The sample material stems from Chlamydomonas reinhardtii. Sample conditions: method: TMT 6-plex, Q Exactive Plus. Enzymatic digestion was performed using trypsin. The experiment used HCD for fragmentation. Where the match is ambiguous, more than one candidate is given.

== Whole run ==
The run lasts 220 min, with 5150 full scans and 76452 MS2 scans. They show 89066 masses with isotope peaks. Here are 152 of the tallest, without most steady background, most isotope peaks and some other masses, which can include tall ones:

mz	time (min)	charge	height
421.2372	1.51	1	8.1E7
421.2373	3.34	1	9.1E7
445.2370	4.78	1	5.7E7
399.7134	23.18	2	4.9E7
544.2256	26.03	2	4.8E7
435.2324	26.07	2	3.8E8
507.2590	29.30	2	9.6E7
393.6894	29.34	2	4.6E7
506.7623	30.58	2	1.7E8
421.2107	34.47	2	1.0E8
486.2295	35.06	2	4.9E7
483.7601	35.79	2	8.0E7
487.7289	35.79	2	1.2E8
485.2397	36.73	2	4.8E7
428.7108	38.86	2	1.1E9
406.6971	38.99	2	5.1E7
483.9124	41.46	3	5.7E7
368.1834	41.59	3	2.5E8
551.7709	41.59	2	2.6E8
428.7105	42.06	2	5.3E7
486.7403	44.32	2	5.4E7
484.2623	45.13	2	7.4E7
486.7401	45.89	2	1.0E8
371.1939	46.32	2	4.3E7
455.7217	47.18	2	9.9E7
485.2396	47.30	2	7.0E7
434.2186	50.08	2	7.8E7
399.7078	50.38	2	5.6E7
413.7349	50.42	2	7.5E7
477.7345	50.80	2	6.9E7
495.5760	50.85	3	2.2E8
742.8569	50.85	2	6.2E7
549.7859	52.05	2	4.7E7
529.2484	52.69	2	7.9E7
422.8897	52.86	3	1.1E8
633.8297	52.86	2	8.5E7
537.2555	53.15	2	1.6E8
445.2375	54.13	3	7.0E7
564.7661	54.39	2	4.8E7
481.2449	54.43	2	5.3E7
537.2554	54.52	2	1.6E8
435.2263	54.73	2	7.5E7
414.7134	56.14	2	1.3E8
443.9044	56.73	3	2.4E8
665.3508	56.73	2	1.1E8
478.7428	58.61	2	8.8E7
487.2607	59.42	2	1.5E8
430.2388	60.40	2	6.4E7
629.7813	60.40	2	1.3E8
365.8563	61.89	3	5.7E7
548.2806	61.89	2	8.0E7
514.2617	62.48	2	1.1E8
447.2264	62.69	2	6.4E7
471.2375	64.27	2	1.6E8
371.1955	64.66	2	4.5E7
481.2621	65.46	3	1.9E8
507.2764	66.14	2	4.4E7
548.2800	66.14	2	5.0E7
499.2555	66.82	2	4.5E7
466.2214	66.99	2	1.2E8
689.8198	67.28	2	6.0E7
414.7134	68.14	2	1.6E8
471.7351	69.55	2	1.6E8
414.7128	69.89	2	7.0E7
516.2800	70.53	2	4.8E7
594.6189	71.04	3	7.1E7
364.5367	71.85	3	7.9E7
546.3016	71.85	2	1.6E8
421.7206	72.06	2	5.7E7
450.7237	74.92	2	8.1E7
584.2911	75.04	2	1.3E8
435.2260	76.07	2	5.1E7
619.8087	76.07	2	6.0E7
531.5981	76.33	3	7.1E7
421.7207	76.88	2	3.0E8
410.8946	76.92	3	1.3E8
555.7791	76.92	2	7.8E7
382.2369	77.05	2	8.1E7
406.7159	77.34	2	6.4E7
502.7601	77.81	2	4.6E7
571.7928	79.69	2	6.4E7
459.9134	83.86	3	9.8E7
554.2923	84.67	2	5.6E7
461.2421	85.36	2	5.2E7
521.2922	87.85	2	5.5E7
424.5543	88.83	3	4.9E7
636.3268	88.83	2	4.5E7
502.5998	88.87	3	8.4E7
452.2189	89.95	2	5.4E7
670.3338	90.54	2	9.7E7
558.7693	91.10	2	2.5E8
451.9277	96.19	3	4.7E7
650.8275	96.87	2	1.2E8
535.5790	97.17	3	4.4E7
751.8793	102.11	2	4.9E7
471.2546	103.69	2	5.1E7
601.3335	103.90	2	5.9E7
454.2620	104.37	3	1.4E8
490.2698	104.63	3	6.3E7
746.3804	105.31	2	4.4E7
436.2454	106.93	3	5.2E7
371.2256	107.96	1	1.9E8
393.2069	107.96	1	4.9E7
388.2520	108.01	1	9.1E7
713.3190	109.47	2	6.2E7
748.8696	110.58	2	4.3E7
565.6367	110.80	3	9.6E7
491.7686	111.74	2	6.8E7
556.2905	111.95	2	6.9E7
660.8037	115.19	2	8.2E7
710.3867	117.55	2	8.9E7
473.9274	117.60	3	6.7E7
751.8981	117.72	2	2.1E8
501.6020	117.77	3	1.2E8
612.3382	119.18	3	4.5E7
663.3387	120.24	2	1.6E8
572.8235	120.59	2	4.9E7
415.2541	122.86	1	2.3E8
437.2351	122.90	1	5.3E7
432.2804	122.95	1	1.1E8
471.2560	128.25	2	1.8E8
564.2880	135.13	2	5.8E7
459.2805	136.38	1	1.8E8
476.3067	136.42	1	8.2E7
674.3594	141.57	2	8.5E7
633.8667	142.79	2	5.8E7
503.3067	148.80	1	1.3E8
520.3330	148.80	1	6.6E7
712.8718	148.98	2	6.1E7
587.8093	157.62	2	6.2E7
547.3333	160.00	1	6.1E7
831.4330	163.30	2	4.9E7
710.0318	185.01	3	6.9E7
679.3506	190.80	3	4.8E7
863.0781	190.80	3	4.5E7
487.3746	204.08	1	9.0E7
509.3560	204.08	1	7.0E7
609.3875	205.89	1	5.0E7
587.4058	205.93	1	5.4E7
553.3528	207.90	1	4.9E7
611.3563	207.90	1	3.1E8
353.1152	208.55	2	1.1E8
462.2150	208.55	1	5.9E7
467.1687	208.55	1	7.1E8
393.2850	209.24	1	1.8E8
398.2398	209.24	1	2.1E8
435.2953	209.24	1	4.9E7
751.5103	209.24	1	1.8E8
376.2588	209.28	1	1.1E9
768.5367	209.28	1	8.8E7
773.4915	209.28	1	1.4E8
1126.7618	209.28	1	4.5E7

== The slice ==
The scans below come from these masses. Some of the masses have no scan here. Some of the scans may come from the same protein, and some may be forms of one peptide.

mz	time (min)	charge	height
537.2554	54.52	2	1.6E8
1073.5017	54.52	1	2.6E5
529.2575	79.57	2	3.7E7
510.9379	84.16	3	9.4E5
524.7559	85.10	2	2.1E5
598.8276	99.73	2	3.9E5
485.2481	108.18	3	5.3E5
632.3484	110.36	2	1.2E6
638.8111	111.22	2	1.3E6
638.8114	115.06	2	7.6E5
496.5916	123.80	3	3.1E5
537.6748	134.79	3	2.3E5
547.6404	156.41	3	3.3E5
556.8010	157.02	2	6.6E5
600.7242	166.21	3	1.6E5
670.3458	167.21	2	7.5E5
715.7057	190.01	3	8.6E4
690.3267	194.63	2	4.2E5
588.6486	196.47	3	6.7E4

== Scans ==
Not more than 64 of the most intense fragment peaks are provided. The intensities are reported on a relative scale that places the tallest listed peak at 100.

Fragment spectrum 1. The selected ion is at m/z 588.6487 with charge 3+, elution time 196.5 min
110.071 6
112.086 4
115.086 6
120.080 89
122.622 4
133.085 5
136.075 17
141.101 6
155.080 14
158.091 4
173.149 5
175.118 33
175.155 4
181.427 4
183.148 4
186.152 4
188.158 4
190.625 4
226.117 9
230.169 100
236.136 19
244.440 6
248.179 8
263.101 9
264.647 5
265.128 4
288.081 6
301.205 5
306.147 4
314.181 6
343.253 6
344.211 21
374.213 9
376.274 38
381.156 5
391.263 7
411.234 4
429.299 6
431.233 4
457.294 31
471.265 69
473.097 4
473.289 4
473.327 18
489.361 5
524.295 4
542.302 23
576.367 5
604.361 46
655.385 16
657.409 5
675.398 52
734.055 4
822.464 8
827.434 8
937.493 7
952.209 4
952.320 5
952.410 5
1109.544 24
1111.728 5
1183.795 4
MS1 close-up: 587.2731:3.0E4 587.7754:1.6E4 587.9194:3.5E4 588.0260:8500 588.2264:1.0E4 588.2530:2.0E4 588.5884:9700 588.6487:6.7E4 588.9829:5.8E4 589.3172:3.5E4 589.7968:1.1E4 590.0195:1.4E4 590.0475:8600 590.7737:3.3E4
Explained peaks:
y1 +R	175.118
y4 +GAA	374.213
y5 +P	471.265
y5^2	236.136
y6 +A	542.302
y7 +L	655.385
y9 +GD	827.434
b1 +(tmt)-N	344.211
b2 +L	457.294
b3 +F	604.361
b4 +A	675.398
b5 +F	822.464
b6 +D	937.493
b8 +GD	1109.544
y1-NH3	158.091
a2	429.299
a3	576.367
internal-PG	155.080
internal-APG	226.117
internal-FD	263.101
internal-DGD	288.081
R-NH3 immonium	112.086
F immonium	120.080
tag ion	230.169
Matches: {"(tmt)-NLFAFDGDLAPGAAR": 0.99}
Source protein: Flagellar radial spoke protein 1 (RSP1, Q27YU0)

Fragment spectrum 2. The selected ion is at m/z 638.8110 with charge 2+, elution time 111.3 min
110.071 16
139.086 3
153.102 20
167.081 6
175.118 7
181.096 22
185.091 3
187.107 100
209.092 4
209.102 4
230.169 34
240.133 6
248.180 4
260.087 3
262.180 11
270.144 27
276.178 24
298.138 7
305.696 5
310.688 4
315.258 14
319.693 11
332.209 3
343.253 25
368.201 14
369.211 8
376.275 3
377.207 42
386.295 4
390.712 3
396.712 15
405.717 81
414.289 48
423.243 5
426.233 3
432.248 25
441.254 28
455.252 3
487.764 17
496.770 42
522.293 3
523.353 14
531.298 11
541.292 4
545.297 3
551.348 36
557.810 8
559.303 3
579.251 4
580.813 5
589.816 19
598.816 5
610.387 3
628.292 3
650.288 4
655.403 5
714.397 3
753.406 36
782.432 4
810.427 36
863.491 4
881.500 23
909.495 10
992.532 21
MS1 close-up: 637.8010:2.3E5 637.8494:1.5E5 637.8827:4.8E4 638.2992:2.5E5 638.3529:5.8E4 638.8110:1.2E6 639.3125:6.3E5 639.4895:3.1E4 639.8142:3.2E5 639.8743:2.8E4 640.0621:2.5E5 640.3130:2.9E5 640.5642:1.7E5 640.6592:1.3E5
Explained peaks:
y2 +PA	187.107
b1 +(tmt)-I	343.253
b2 +A	414.289
b3 +H	551.348
b5 +SD	753.406
b5^2	377.207
b6 +G	810.427
b6^2	405.717
b7 +V	909.495
b7^2	455.252
y3-H3PO4	270.144
y4-H3PO4	369.211
y5-H3PO4	426.233
y7-H3PO4	628.292
b5-H2O^2	368.201
b6-H2O^2	396.712
b8-H3PO4	992.532
b8-H3PO4^2	496.770
b9-H3PO4^2	545.297
a1	315.258
a2	386.295
a3	523.353
a6	782.432
a7	881.500
prec-H3PO4^2	589.816
internal-AH	209.102
internal-SDG	260.087
H immonium	110.071
tag ion	230.169
Matches: {"(tmt)-IAHSDGVT(ph)PA": 0.99}
Source protein: Uncharacterized protein (CHLRE_14g613600v5, A0A2K3CXG4)

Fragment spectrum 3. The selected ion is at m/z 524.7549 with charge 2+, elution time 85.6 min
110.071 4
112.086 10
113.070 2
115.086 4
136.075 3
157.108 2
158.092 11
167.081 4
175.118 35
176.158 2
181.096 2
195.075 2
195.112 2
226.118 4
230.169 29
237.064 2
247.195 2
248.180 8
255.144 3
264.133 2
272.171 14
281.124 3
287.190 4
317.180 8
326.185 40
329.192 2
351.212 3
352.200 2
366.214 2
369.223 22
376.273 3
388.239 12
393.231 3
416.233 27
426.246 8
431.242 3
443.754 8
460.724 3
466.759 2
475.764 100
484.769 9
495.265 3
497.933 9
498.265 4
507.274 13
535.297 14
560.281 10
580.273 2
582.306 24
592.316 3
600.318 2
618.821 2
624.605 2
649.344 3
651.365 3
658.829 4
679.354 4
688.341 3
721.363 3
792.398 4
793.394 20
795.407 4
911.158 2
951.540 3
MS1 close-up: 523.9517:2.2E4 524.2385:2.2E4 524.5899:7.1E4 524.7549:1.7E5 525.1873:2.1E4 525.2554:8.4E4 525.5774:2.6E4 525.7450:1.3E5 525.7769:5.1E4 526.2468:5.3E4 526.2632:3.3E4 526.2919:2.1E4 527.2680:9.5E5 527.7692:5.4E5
Explained peaks:
y1 +R	175.118
y2 +P	272.171
y3 +P	369.223
b1 +(tmt)-G	287.190
b2 +E	416.233
y1-H2O	157.108
y1-NH3	158.092
y2-NH3	255.144
y3-H2O	351.212
y3-NH3	352.200
y5-H3PO4	535.297
b4-H3PO4	582.306
b5-H3PO4	679.354
a2	388.239
prec-H3PO4^2	475.764
internal-PP	195.112
R-NH3 immonium	112.086
tag ion	230.169
Matches: {"(tmt)-GEPS(ph)PPR": 0.75, "anything else": 0.25}
Source protein: RRM domain-containing protein (CHLRE_16g662702v5, A0A2K3CTM9), if the peptide is right

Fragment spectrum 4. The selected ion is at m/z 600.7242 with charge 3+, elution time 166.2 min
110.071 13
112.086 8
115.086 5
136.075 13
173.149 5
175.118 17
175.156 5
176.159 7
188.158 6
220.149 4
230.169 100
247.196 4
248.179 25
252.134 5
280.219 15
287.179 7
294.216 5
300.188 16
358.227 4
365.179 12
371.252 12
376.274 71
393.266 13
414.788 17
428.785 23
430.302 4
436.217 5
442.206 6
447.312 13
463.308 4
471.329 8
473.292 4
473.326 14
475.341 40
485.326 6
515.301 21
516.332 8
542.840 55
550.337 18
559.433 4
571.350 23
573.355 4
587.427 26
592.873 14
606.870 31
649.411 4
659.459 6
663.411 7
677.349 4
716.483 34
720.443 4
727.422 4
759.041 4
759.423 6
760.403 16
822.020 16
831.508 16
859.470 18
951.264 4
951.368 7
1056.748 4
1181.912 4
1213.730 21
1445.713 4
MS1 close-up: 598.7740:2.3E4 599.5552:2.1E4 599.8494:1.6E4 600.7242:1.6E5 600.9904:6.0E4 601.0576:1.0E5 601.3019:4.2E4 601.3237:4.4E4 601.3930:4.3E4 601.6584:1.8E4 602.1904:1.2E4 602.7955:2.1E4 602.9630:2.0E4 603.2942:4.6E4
Explained peaks:
y1 +K(tmt)	376.274
y2 +V	475.341
y4 +AL	659.459
y5 +G	716.483
y6 +D	831.508
y10	1213.730
b1 +(tmt)-K(tmt)	587.427
b1^2	294.216
b3^2 +PT	393.266
b4^2 +A	428.785
b5^2 +L	485.326
b6^2 +D	542.840
b7^2 +G	571.350
b8^2 +A	606.870
b9^2 +L	663.411
a1	559.433
tag ion	230.169
Matches: {"(tmt)-K(tmt)PTALDGALVK(tmt)": 0.99}
Source protein: Flagellar radial spoke protein 1 (RSP1, Q27YU0)

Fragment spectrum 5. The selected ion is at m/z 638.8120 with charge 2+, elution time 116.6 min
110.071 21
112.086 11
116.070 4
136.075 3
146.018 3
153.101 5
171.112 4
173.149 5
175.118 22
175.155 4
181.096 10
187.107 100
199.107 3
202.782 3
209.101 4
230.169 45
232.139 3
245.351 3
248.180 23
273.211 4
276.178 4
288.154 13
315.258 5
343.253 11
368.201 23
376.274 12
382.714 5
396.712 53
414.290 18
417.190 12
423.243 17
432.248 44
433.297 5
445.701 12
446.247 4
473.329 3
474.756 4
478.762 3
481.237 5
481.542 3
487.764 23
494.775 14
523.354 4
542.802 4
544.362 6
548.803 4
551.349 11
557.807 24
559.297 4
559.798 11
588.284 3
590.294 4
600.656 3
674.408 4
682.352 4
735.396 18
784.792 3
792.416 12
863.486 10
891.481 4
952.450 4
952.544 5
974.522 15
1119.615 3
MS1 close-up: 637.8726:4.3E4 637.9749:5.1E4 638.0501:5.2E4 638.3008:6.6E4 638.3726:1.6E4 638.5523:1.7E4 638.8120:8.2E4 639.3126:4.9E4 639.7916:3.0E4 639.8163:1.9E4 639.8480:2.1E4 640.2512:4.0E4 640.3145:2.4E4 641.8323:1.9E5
The same precursor as scan 2, but 5 min later. A modification may sit on another residue here, which would move the fragments between the two sites. Recurring here: that scan's b1, b2, b3 and y2.
Explained peaks:
y2 +PA	187.107
y3 +T	288.154
b1 +(tmt)-I	343.253
b2 +A	414.290
b3 +H	551.349
b5^2 +S(ph)D	417.190
b6^2 +G	445.701
b5-H3PO4	735.396
b5-H3PO4^2	368.201
b6-H3PO4	792.416
b6-H3PO4^2	396.712
b7-H3PO4	891.481
b7-H3PO4^2	446.247
a1	315.258
a3	523.354
internal-TP-CO	171.112
internal-TP-H2O	181.096
internal-TP	199.107
internal-AH	209.101
H immonium	110.071
tag ion	230.169
Matches: {"(tmt)-IAHS(ph)DGVTPA": 0.99}
Source protein: Uncharacterized protein (CHLRE_14g613600v5, A0A2K3CXG4)

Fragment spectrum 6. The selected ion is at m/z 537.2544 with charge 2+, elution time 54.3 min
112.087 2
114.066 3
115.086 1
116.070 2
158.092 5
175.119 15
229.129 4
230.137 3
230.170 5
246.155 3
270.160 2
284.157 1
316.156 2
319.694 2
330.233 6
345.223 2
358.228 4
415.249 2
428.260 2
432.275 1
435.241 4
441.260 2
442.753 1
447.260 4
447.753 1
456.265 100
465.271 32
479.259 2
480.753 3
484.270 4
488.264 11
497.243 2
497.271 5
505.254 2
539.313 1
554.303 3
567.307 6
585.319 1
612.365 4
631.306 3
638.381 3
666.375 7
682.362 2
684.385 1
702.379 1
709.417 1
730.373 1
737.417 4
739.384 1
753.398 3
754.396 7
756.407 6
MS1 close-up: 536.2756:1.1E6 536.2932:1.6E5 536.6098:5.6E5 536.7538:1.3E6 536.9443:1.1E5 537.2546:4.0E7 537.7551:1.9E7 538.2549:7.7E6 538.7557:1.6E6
Explained peaks:
y1 +R	175.119
y2 +A	246.155
y3 +V	345.223
b1 +(tmt)-Q	358.228
b2 +G	415.249
y1-NH3	158.092
y2-NH3	229.129
y4-CH4SO	428.260
b3-H3PO4	484.270
b4-H3PO4	631.306
b5-H3PO4	730.373
a1	330.233
prec-H3PO4^2	488.264
prec-CH4SO^2	505.254
R-NH3 immonium	112.087
tag ion	230.170
Matches: {"(tmt)-QGS(ph)M(ox)VAR": 0.99}
Source protein: Uncharacterized protein (CHLRE_14g613600v5, A0A2K3CXG4)

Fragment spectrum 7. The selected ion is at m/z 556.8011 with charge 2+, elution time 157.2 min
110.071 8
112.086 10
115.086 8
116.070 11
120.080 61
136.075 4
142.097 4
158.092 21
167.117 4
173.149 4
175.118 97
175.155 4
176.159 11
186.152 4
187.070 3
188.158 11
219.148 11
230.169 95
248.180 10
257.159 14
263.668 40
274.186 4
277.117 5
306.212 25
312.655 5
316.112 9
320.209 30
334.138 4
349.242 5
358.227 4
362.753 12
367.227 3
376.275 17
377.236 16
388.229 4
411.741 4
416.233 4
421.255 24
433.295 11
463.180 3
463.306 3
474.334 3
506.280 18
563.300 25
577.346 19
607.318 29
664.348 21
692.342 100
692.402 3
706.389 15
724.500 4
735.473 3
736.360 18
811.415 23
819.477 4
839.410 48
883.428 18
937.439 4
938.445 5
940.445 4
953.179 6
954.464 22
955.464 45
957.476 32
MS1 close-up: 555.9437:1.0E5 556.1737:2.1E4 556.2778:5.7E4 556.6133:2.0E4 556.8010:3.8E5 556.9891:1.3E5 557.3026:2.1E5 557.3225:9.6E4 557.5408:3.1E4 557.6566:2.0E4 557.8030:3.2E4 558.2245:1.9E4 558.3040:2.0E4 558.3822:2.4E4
Explained peaks:
y1 +R	175.118
y2 +V	274.186
y3 +F	421.255
y5 +GE	607.318
y6 +E	736.360
b1 +(tmt)-F	377.236
b2 +E	506.280
b3 +G	563.300
b4 +E	692.342
b5 +F	839.410
y1-NH3	158.092
y2-NH3	257.159
a1	349.242
a4	664.348
a5	811.415
internal-EG	187.070
internal-EF	277.117
internal-EGE	316.112
internal-GEF	334.138
internal-EGEF	463.180
R-NH3 immonium	112.086
F immonium	120.080
tag ion	230.169
Matches: {"(tmt)-FEGEFVR": 0.99}
Source protein: Flagellar radial spoke protein 1 (RSP1, Q27YU0)

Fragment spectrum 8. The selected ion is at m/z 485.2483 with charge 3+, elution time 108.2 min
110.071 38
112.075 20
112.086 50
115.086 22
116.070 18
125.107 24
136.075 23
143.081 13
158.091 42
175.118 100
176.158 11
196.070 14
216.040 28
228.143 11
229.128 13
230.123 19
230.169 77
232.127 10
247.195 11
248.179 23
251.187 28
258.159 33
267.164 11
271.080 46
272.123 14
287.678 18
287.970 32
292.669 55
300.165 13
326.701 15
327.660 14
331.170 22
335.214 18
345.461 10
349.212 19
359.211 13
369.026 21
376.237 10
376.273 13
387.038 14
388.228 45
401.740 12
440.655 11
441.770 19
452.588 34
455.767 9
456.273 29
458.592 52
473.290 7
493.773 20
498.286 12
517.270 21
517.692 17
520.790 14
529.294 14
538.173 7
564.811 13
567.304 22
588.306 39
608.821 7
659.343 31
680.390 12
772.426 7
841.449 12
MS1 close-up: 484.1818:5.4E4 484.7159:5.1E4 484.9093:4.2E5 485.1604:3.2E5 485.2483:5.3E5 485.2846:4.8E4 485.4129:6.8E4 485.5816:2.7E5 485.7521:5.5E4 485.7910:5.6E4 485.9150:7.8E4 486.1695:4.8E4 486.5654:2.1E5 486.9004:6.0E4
Explained peaks:
y1 +R	175.118
y4 +AAA	388.228
y5 +E	517.270
y6 +A	588.306
y7 +A	659.343
y8 +L	772.426
b1 +(tmt)-E	359.211
b2^2 +R	258.159
y1-NH3	158.091
y2-H2O	228.143
y2-NH3	229.128
y3-NH3	300.165
y9-H3PO4	841.449
b2-NH3	498.286
b3-H3PO4^2	292.669
b4-H3PO4^2	349.212
prec-H3PO4^3	452.588
internal-AAE	272.123
R-NH3 immonium	112.086
tag ion	230.169
Matches: {"(tmt)-ERS(ph)LAAEAAAR": 0.99}
Source protein: Uncharacterized protein (CHLRE_09g406416v5, A0A2K3DF93)

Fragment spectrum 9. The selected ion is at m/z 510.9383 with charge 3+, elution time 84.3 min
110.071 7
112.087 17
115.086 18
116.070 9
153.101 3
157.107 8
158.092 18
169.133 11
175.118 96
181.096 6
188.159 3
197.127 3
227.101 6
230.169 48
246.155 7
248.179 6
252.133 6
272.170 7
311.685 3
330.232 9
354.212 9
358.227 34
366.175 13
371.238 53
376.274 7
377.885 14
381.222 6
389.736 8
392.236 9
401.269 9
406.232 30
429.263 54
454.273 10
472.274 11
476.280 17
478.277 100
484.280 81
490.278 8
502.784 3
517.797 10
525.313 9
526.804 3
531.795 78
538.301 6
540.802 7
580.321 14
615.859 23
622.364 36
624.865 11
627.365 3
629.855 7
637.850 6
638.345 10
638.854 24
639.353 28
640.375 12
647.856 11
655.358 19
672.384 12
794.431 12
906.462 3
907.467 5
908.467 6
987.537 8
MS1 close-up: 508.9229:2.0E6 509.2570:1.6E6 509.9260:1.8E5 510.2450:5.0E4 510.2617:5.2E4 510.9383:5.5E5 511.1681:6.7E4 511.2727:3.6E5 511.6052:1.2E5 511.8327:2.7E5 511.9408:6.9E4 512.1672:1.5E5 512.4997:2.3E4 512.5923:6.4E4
Explained peaks:
y1 +R	175.118
y3 +PV	371.238
b1 +(tmt)-Q	358.227
b2 +A	429.263
b4 +PE	655.358
b5^2 +R	406.232
b7^2 +PA	490.278
y1-H2O	157.107
y1-NH3	158.092
y3-NH3	354.212
y4-H3PO4	454.273
y5-H3PO4	525.313
y6-H3PO4	622.364
y6-H3PO4^2	311.685
y7-H3PO4^2	389.736
y9-H3PO4^2	502.784
y10-H3PO4^2	538.301
b5-NH3	794.431
b8-H3PO4^2	531.795
b9-H3PO4^2	580.321
b10-H3PO4^2	629.855
a1	330.232
a2	401.269
a4	627.365
prec-H3PO4^3	478.277
internal-PV-CO	169.133
internal-PV	197.127
internal-PE	227.101
R-NH3 immonium	112.087
tag ion	230.169
Matches: {"(tmt)-QAPERPAT(ph)PVR": 0.99}
Source protein: Uncharacterized protein (CHLRE_10g423600v5, A0A2K3D9D5)

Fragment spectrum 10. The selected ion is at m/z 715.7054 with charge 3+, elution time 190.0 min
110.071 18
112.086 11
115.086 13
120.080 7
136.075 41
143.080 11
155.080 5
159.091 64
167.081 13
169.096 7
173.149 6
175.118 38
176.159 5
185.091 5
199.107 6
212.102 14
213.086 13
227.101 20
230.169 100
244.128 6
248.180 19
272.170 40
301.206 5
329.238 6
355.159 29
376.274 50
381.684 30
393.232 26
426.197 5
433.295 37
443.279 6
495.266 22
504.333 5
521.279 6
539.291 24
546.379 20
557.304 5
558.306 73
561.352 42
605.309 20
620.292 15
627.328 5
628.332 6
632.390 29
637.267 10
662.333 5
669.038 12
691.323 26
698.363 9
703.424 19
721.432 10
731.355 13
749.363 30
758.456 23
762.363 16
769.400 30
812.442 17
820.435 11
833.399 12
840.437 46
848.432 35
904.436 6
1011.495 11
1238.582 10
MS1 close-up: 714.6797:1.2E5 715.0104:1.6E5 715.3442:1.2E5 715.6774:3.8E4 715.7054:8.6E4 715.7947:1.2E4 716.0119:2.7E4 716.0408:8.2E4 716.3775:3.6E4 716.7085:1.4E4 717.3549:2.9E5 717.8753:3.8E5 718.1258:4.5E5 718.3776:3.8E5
Explained peaks:
y1 +K(tmt)	376.274
y2 +Q	504.333
y3 +G	561.352
y4 +A	632.390
y5 +A	703.424
b1 +(tmt)-Y	393.232
b3 +PD	605.309
b4 +G	662.333
b5 +S	749.363
b6 +V	848.432
b7 +Y	1011.495
b5-H2O	731.355
b10-H2O	1238.582
a6	820.435
internal-GSV	244.128
Y immonium	136.075
W immonium	159.091
tag ion	230.169
Matches: {"(tmt)-YPDGSVYTGSWAAGQK(tmt)": 0.99}
Source protein: Flagellar radial spoke protein 1 (RSP1, Q27YU0)

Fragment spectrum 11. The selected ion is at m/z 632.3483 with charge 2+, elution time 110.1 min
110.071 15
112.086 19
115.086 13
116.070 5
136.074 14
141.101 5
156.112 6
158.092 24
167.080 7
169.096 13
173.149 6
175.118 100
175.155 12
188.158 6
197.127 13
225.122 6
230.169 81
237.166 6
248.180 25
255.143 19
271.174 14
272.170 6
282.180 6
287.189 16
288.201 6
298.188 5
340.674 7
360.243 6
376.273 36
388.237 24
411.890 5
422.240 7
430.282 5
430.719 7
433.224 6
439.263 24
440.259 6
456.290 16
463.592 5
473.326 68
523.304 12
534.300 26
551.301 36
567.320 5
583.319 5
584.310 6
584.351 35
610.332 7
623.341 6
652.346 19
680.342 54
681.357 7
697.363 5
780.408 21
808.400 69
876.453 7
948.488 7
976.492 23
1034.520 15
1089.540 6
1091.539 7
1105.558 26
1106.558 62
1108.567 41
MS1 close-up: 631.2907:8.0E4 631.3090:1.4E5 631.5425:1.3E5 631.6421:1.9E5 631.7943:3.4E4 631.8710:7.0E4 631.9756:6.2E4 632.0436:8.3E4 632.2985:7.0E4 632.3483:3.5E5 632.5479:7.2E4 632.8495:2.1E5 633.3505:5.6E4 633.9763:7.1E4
Explained peaks:
y1 +R	175.118
y2 +L	288.201
y4 +PA	456.290
y5 +Q	584.351
y7 +YE	876.453
b1 +(tmt)-G	287.189
b2 +T	388.237
b3 +Y	551.301
b4 +E	680.342
b5 +Q	808.400
b7 +PA	976.492
y1-NH3	158.092
y2-NH3	271.174
y4-NH3	439.263
y5-NH3	567.320
a2	360.243
a3	523.304
a4	652.346
a5	780.408
a7	948.488
prec-H2O^2	623.341
internal-PA-CO	141.101
internal-PA	169.096
internal-PAL	282.180
R-NH3 immonium	112.086
Y immonium	136.074
tag ion	230.169
Matches: {"(tmt)-GTYEQPALR": 0.99}
Source protein: Flagellar radial spoke protein 1 (RSP1, Q27YU0)

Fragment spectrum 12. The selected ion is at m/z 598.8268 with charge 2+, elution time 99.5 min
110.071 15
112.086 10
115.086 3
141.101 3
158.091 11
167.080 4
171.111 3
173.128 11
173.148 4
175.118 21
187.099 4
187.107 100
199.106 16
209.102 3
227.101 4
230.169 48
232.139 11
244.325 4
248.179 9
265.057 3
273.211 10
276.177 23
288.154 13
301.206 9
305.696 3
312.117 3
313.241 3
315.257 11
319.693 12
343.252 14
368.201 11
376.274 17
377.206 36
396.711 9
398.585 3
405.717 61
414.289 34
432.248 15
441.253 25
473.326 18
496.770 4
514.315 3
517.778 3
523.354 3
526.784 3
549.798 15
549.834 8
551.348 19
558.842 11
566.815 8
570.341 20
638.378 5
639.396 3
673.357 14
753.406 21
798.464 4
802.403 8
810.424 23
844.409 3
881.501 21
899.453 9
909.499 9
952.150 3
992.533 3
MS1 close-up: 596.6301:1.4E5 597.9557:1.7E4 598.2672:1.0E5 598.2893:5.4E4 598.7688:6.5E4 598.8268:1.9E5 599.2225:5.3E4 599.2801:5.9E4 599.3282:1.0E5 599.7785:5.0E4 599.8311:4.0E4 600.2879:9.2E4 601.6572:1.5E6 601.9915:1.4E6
Compared with scan 2, this peptide measures about 79.97 Da lighter. Recurring here: that scan's b2, b3, b5, b5^2, b6, b6^2, b7 and y2.
Explained peaks:
y2 +PA	187.107
y3 +T	288.154
b1 +(tmt)-I	343.252
b2 +A	414.289
b3 +H	551.348
b4 +S	638.378
b5 +D	753.406
b5^2	377.206
b6 +G	810.424
b6^2	405.717
b7 +V	909.499
b5-H2O^2	368.201
b6-H2O^2	396.711
b8-H2O	992.533
b8-H2O^2	496.770
a1	315.257
a3	523.354
a7	881.501
internal-TP-CO	171.111
internal-TP	199.106
internal-AH	209.102
H immonium	110.071
tag ion	230.169
Matches: {"(tmt)-IAHSDGVTPA": 0.99}
Source protein: Uncharacterized protein (CHLRE_14g613600v5, A0A2K3CXG4)

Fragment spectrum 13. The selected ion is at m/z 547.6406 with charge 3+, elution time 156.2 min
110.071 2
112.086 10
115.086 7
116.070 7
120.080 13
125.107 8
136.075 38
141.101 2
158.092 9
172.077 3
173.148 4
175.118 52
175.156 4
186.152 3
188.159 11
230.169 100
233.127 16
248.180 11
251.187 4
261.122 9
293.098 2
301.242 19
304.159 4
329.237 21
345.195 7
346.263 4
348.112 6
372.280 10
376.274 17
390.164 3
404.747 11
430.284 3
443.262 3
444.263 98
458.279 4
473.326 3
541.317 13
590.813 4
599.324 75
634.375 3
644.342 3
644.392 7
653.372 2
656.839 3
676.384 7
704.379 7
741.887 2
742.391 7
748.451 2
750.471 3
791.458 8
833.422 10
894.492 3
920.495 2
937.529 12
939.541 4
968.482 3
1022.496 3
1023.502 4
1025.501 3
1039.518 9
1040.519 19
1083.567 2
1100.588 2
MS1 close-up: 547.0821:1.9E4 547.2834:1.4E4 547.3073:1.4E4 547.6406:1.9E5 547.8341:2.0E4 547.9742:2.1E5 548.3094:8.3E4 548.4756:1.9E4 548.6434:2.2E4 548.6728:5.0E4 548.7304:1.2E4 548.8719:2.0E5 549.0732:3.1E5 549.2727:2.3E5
Explained peaks:
y1 +R	175.118
y2 +E	304.159
y4^2 +FK(tmt)	404.747
y5 +E	937.529
y6 +Y	1100.588
y7^2 +P	599.324
y8^2 +D	656.839
b1 +(tmt)-V	329.237
b2 +D	444.263
b3 +P	541.317
b4 +Y	704.379
b5 +E	833.422
y1-NH3	158.092
y3-NH3	644.392
y4-NH3	791.458
y5-NH3	920.495
y6-NH3	1083.567
y7-NH3^2	590.813
a1	301.242
a4	676.384
internal-PY-CO	233.127
internal-PY	261.122
internal-PYE	390.164
internal-EFK(tmt)	634.375
internal-PYEFK(tmt)	894.492
R-NH3 immonium	112.086
F immonium	120.080
Y immonium	136.075
tag ion	230.169
Matches: {"(tmt)-VDPYEFK(tmt)ER": 0.99}
Source protein: Flagellar radial spoke protein 1 (RSP1, Q27YU0)

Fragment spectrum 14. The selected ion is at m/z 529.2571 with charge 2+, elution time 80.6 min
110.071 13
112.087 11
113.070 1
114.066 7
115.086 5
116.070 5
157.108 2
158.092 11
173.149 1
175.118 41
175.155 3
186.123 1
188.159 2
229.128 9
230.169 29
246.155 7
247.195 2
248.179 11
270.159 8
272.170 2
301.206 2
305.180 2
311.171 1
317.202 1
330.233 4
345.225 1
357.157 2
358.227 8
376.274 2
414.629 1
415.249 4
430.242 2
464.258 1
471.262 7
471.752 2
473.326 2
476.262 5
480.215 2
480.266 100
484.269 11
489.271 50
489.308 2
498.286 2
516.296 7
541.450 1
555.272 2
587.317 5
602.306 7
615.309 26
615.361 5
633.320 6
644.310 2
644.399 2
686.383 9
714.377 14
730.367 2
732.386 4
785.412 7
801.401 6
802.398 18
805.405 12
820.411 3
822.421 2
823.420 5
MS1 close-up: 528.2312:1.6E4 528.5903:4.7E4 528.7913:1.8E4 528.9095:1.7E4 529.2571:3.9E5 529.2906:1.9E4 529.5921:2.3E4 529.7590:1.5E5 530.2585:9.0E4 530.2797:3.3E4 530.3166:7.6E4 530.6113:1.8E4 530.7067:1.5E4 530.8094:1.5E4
Compared with scan 6, the neutral mass is about 15.99 Da lighter. The peaks in common include that scan's b1, b2, y1, y2 and y3.
Explained peaks:
y1 +R	175.118
y2 +A	246.155
y3 +V	345.225
y4 +M	476.262
b1 +(tmt)-Q	358.227
b2 +G	415.249
y1-H2O	157.108
y1-NH3	158.092
y2-NH3	229.128
y6-H3PO4	602.306
b3-H3PO4	484.269
b4-H3PO4	615.309
b5-H3PO4	714.377
b6-H3PO4	785.412
a1	330.233
prec-H3PO4^2	480.266
R-NH3 immonium	112.087
tag ion	230.169
Matches: {"(tmt)-QGS(ph)MVAR": 0.99}
Source protein: Uncharacterized protein (CHLRE_14g613600v5, A0A2K3CXG4)

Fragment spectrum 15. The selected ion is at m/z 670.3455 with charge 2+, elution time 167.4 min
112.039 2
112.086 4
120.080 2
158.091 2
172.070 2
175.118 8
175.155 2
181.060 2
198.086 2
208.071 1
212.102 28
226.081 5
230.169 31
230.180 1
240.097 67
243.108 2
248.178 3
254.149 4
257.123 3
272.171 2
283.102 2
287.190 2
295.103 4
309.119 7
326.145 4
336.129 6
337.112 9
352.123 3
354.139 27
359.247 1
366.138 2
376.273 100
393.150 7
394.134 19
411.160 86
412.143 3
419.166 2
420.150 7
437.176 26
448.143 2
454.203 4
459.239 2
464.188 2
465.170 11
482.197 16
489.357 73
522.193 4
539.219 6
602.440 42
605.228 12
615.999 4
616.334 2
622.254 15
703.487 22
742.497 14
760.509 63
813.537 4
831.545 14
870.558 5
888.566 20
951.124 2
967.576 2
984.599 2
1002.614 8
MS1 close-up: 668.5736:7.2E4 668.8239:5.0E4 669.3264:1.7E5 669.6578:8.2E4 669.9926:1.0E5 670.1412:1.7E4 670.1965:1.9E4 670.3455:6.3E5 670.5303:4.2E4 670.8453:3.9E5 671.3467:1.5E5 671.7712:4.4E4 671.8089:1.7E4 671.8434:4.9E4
Explained peaks:
y1 +K(tmt)	376.273
y2 +I	489.357
y3 +L	602.440
y4 +T	703.487
y5 +G	760.509
y6 +A	831.545
y7 +G	888.566
y8 +N	1002.614
y1-NH3	359.247
y5-H2O	742.497
y6-H2O	813.537
y7-H2O	870.558
y8-H2O	984.599
b2-H3PO4	240.097
b3-H3PO4	354.139
b4-H3PO4	411.160
b5-H3PO4	482.197
b6-H3PO4	539.219
internal-NG	172.070
internal-QN	243.108
tag ion	230.169
Matches: {"(ac)-S(ph)QNGAGTLIK(tmt)": 0.99}
Source protein: UDP-glucuronate decarboxylase (CHLRE_03g169400v5, A8IEW6)

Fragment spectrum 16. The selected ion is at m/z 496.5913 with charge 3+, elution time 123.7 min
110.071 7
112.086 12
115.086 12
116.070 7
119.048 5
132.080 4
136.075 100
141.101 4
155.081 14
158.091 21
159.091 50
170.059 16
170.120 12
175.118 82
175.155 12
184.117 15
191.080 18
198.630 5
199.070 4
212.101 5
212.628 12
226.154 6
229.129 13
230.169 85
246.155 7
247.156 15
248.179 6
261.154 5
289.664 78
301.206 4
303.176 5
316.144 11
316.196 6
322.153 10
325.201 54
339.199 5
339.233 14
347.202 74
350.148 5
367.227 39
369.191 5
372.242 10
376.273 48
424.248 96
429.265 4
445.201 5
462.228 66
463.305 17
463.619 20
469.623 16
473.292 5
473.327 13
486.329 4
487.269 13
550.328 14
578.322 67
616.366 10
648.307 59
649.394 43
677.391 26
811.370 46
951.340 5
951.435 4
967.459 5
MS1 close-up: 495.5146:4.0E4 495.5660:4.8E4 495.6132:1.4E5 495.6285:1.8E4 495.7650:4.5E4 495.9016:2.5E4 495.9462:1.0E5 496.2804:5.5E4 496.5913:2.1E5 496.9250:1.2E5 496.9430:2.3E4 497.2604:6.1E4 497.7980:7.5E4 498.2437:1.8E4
Explained peaks:
y1 +R	175.118
y2 +A	246.155
y3 +T	347.202
y4 +D	462.228
y5 +W	648.307
y6 +Y	811.370
y8 +GV	967.459
b1 +(tmt)-H	367.227
b1^2	184.117
b2 +G	424.248
b2^2	212.628
b3^2 +P	261.154
b4 +G	578.322
b4^2	289.664
b5 +V	677.391
b5^2	339.199
y1-NH3	158.091
y2-NH3	229.129
y4-NH3	445.201
y5-NH3^2	316.144
a1	339.233
a4	550.328
a5	649.394
internal-GP	155.081
internal-GPG	212.101
internal-YW-CO	322.153
internal-YW	350.148
H immonium	110.071
R-NH3 immonium	112.086
Y immonium	136.075
W immonium	159.091
tag ion	230.169
Matches: {"(tmt)-HGPGVYWDTAR": 0.99}
Source protein: Flagellar radial spoke protein 1 (RSP1, Q27YU0)

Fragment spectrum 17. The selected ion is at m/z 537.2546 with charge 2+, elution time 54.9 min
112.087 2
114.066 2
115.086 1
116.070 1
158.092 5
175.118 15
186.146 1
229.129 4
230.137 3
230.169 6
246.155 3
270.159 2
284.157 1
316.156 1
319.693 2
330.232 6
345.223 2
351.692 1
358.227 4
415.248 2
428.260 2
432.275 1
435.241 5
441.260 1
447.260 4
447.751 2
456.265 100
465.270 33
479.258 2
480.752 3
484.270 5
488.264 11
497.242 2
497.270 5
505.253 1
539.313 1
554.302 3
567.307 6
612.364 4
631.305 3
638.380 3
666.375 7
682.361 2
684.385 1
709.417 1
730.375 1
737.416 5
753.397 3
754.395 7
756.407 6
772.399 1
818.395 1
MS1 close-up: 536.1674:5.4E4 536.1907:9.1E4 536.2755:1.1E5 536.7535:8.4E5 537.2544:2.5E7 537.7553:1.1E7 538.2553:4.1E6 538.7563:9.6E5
Same precursor as scan 6. The peaks in common include scan 6's b1, b2, y1, y2 and y3.
Explained peaks:
y1 +R	175.118
y2 +A	246.155
y3 +V	345.223
b1 +(tmt)-Q	358.227
b2 +G	415.248
y1-NH3	158.092
y2-NH3	229.129
y4-CH4SO	428.260
b3-H3PO4	484.270
b4-H3PO4	631.305
b5-H3PO4	730.375
a1	330.232
prec-H3PO4^2	488.264
prec-CH4SO^2	505.253
R-NH3 immonium	112.087
tag ion	230.169
Matches: {"(tmt)-QGS(ph)M(ox)VAR": 0.99}
Source protein: Uncharacterized protein (CHLRE_14g613600v5, A0A2K3CXG4)

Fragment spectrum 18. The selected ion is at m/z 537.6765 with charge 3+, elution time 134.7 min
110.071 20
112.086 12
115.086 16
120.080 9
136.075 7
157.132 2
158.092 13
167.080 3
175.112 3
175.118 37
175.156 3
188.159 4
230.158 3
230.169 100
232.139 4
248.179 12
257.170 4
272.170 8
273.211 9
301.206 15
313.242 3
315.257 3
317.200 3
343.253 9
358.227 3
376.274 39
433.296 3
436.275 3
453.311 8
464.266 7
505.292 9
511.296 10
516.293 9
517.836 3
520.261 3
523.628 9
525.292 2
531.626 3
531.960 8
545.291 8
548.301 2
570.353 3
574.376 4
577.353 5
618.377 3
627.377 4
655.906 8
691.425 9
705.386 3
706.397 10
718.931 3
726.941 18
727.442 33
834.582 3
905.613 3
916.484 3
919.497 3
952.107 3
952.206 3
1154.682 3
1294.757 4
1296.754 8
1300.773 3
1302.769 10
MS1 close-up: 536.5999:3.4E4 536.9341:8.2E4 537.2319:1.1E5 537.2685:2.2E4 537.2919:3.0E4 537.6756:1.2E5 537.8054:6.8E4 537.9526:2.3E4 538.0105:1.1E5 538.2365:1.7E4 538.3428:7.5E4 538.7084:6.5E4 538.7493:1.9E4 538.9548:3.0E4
Explained peaks:
y1 +K(tmt)	376.274
y3 +TK(tmt)	834.582
y4 +A	905.613
y4^2	453.311
y5^2 +E	517.836
y6^2 +L	574.376
y7^2 +Y	655.906
b1 +(tmt)-A	301.206
b2 +Y	464.266
b3 +L	577.353
b4 +E	706.397
b7^2 +ATK(tmt)	618.377
a1	273.211
a2	436.275
Y immonium	136.075
tag ion	230.169
Matches: {"(tmt)-AYLEATK(tmt)K(tmt)": 0.99}
Source protein: Flagellar radial spoke protein 1 (RSP1, Q27YU0)

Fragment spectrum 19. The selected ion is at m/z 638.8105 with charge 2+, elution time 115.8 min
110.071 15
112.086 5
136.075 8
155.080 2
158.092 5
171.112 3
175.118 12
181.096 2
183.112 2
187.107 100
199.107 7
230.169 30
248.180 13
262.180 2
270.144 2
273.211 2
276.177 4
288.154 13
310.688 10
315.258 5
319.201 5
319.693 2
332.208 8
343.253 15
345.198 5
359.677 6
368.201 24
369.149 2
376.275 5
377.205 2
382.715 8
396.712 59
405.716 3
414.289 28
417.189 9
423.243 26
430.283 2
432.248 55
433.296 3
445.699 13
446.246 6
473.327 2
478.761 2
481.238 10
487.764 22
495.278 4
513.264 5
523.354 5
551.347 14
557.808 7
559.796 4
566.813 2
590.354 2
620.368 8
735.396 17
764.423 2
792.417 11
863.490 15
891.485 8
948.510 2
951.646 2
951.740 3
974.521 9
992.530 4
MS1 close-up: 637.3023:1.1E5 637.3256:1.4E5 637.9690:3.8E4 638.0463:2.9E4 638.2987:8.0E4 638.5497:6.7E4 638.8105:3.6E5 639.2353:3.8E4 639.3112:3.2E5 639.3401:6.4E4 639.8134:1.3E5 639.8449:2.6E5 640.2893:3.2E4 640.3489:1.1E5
The same precursor as scan 2, but 5 min later. A modification may sit on another residue here, which would move the fragments between the two sites. Recurring here: that scan's b1, b2, b3 and y2.
Explained peaks:
y2 +PA	187.107
y3 +T	288.154
b1 +(tmt)-I	343.253
b2 +A	414.289
b3 +H	551.347
b5^2 +S(ph)D	417.189
b6^2 +G	445.699
y3-H2O	270.144
b4-H3PO4	620.368
b5-H3PO4	735.396
b5-H3PO4^2	368.201
b6-H3PO4	792.417
b6-H3PO4^2	396.712
b7-H3PO4	891.485
b7-H3PO4^2	446.246
b8-H3PO4	992.530
a1	315.258
a3	523.354
internal-TP-CO	171.112
internal-TP-H2O	181.096
internal-TP	199.107
H immonium	110.071
tag ion	230.169
Matches: {"(tmt)-IAHS(ph)DGVTPA": 0.99}
Source protein: Uncharacterized protein (CHLRE_14g613600v5, A0A2K3CXG4)

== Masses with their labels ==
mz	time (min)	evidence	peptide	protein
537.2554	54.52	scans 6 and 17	(tmt)-QGS(ph)M(ox)VAR	Uncharacterized protein (A0A2K3CXG4)
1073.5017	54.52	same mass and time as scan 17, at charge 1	(tmt)-QGS(ph)M(ox)VAR	Uncharacterized protein (A0A2K3CXG4)
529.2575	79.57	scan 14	(tmt)-QGS(ph)MVAR	Uncharacterized protein (A0A2K3CXG4)
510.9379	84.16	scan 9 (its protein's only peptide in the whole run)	(tmt)-QAPERPAT(ph)PVR	Uncharacterized protein (A0A2K3D9D5) (rests on one peptide)
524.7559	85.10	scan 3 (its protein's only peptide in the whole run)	(tmt)-GEPS(ph)PPR (uncertain)	RRM domain-containing protein (A0A2K3CTM9), if the peptide is right (rests on one peptide)
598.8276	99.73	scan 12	(tmt)-IAHSDGVTPA	Uncharacterized protein (A0A2K3CXG4)
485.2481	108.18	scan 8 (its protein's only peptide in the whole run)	(tmt)-ERS(ph)LAAEAAAR	Uncharacterized protein (A0A2K3DF93) (rests on one peptide)
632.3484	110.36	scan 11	(tmt)-GTYEQPALR	RSP1
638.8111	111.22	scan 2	(tmt)-IAHSDGVT(ph)PA	Uncharacterized protein (A0A2K3CXG4)
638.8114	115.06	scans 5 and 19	(tmt)-IAHS(ph)DGVTPA	Uncharacterized protein (A0A2K3CXG4)
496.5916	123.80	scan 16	(tmt)-HGPGVYWDTAR	RSP1
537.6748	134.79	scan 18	(tmt)-AYLEATK(tmt)K(tmt)	RSP1
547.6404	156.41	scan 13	(tmt)-VDPYEFK(tmt)ER	RSP1
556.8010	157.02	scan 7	(tmt)-FEGEFVR	RSP1
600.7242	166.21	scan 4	(tmt)-K(tmt)PTALDGALVK(tmt)	RSP1
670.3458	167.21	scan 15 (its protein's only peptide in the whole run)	(ac)-S(ph)QNGAGTLIK(tmt)	UDP-glucuronate decarboxylase (A8IEW6) (rests on one peptide)
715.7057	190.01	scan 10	(tmt)-YPDGSVYTGSWAAGQK(tmt)	RSP1
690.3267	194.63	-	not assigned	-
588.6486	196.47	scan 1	(tmt)-NLFAFDGDLAPGAAR	RSP1

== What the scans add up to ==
- Scans 1, 4, 7, 10, 11, 13, 16 and 18: 8 peptides of Flagellar radial spoke protein 1 (RSP1, Q27YU0). These scans cover residues 52-62, 344-352, 490-497, 548-562, 640-666 and 682-697 of its 814 residues.
- Scans 2, 5, 6, 12, 14, 17 and 19: 2 peptides of Uncharacterized protein (CHLRE_14g613600v5, A0A2K3CXG4). These scans cover residues 132-148 of its 148 residues.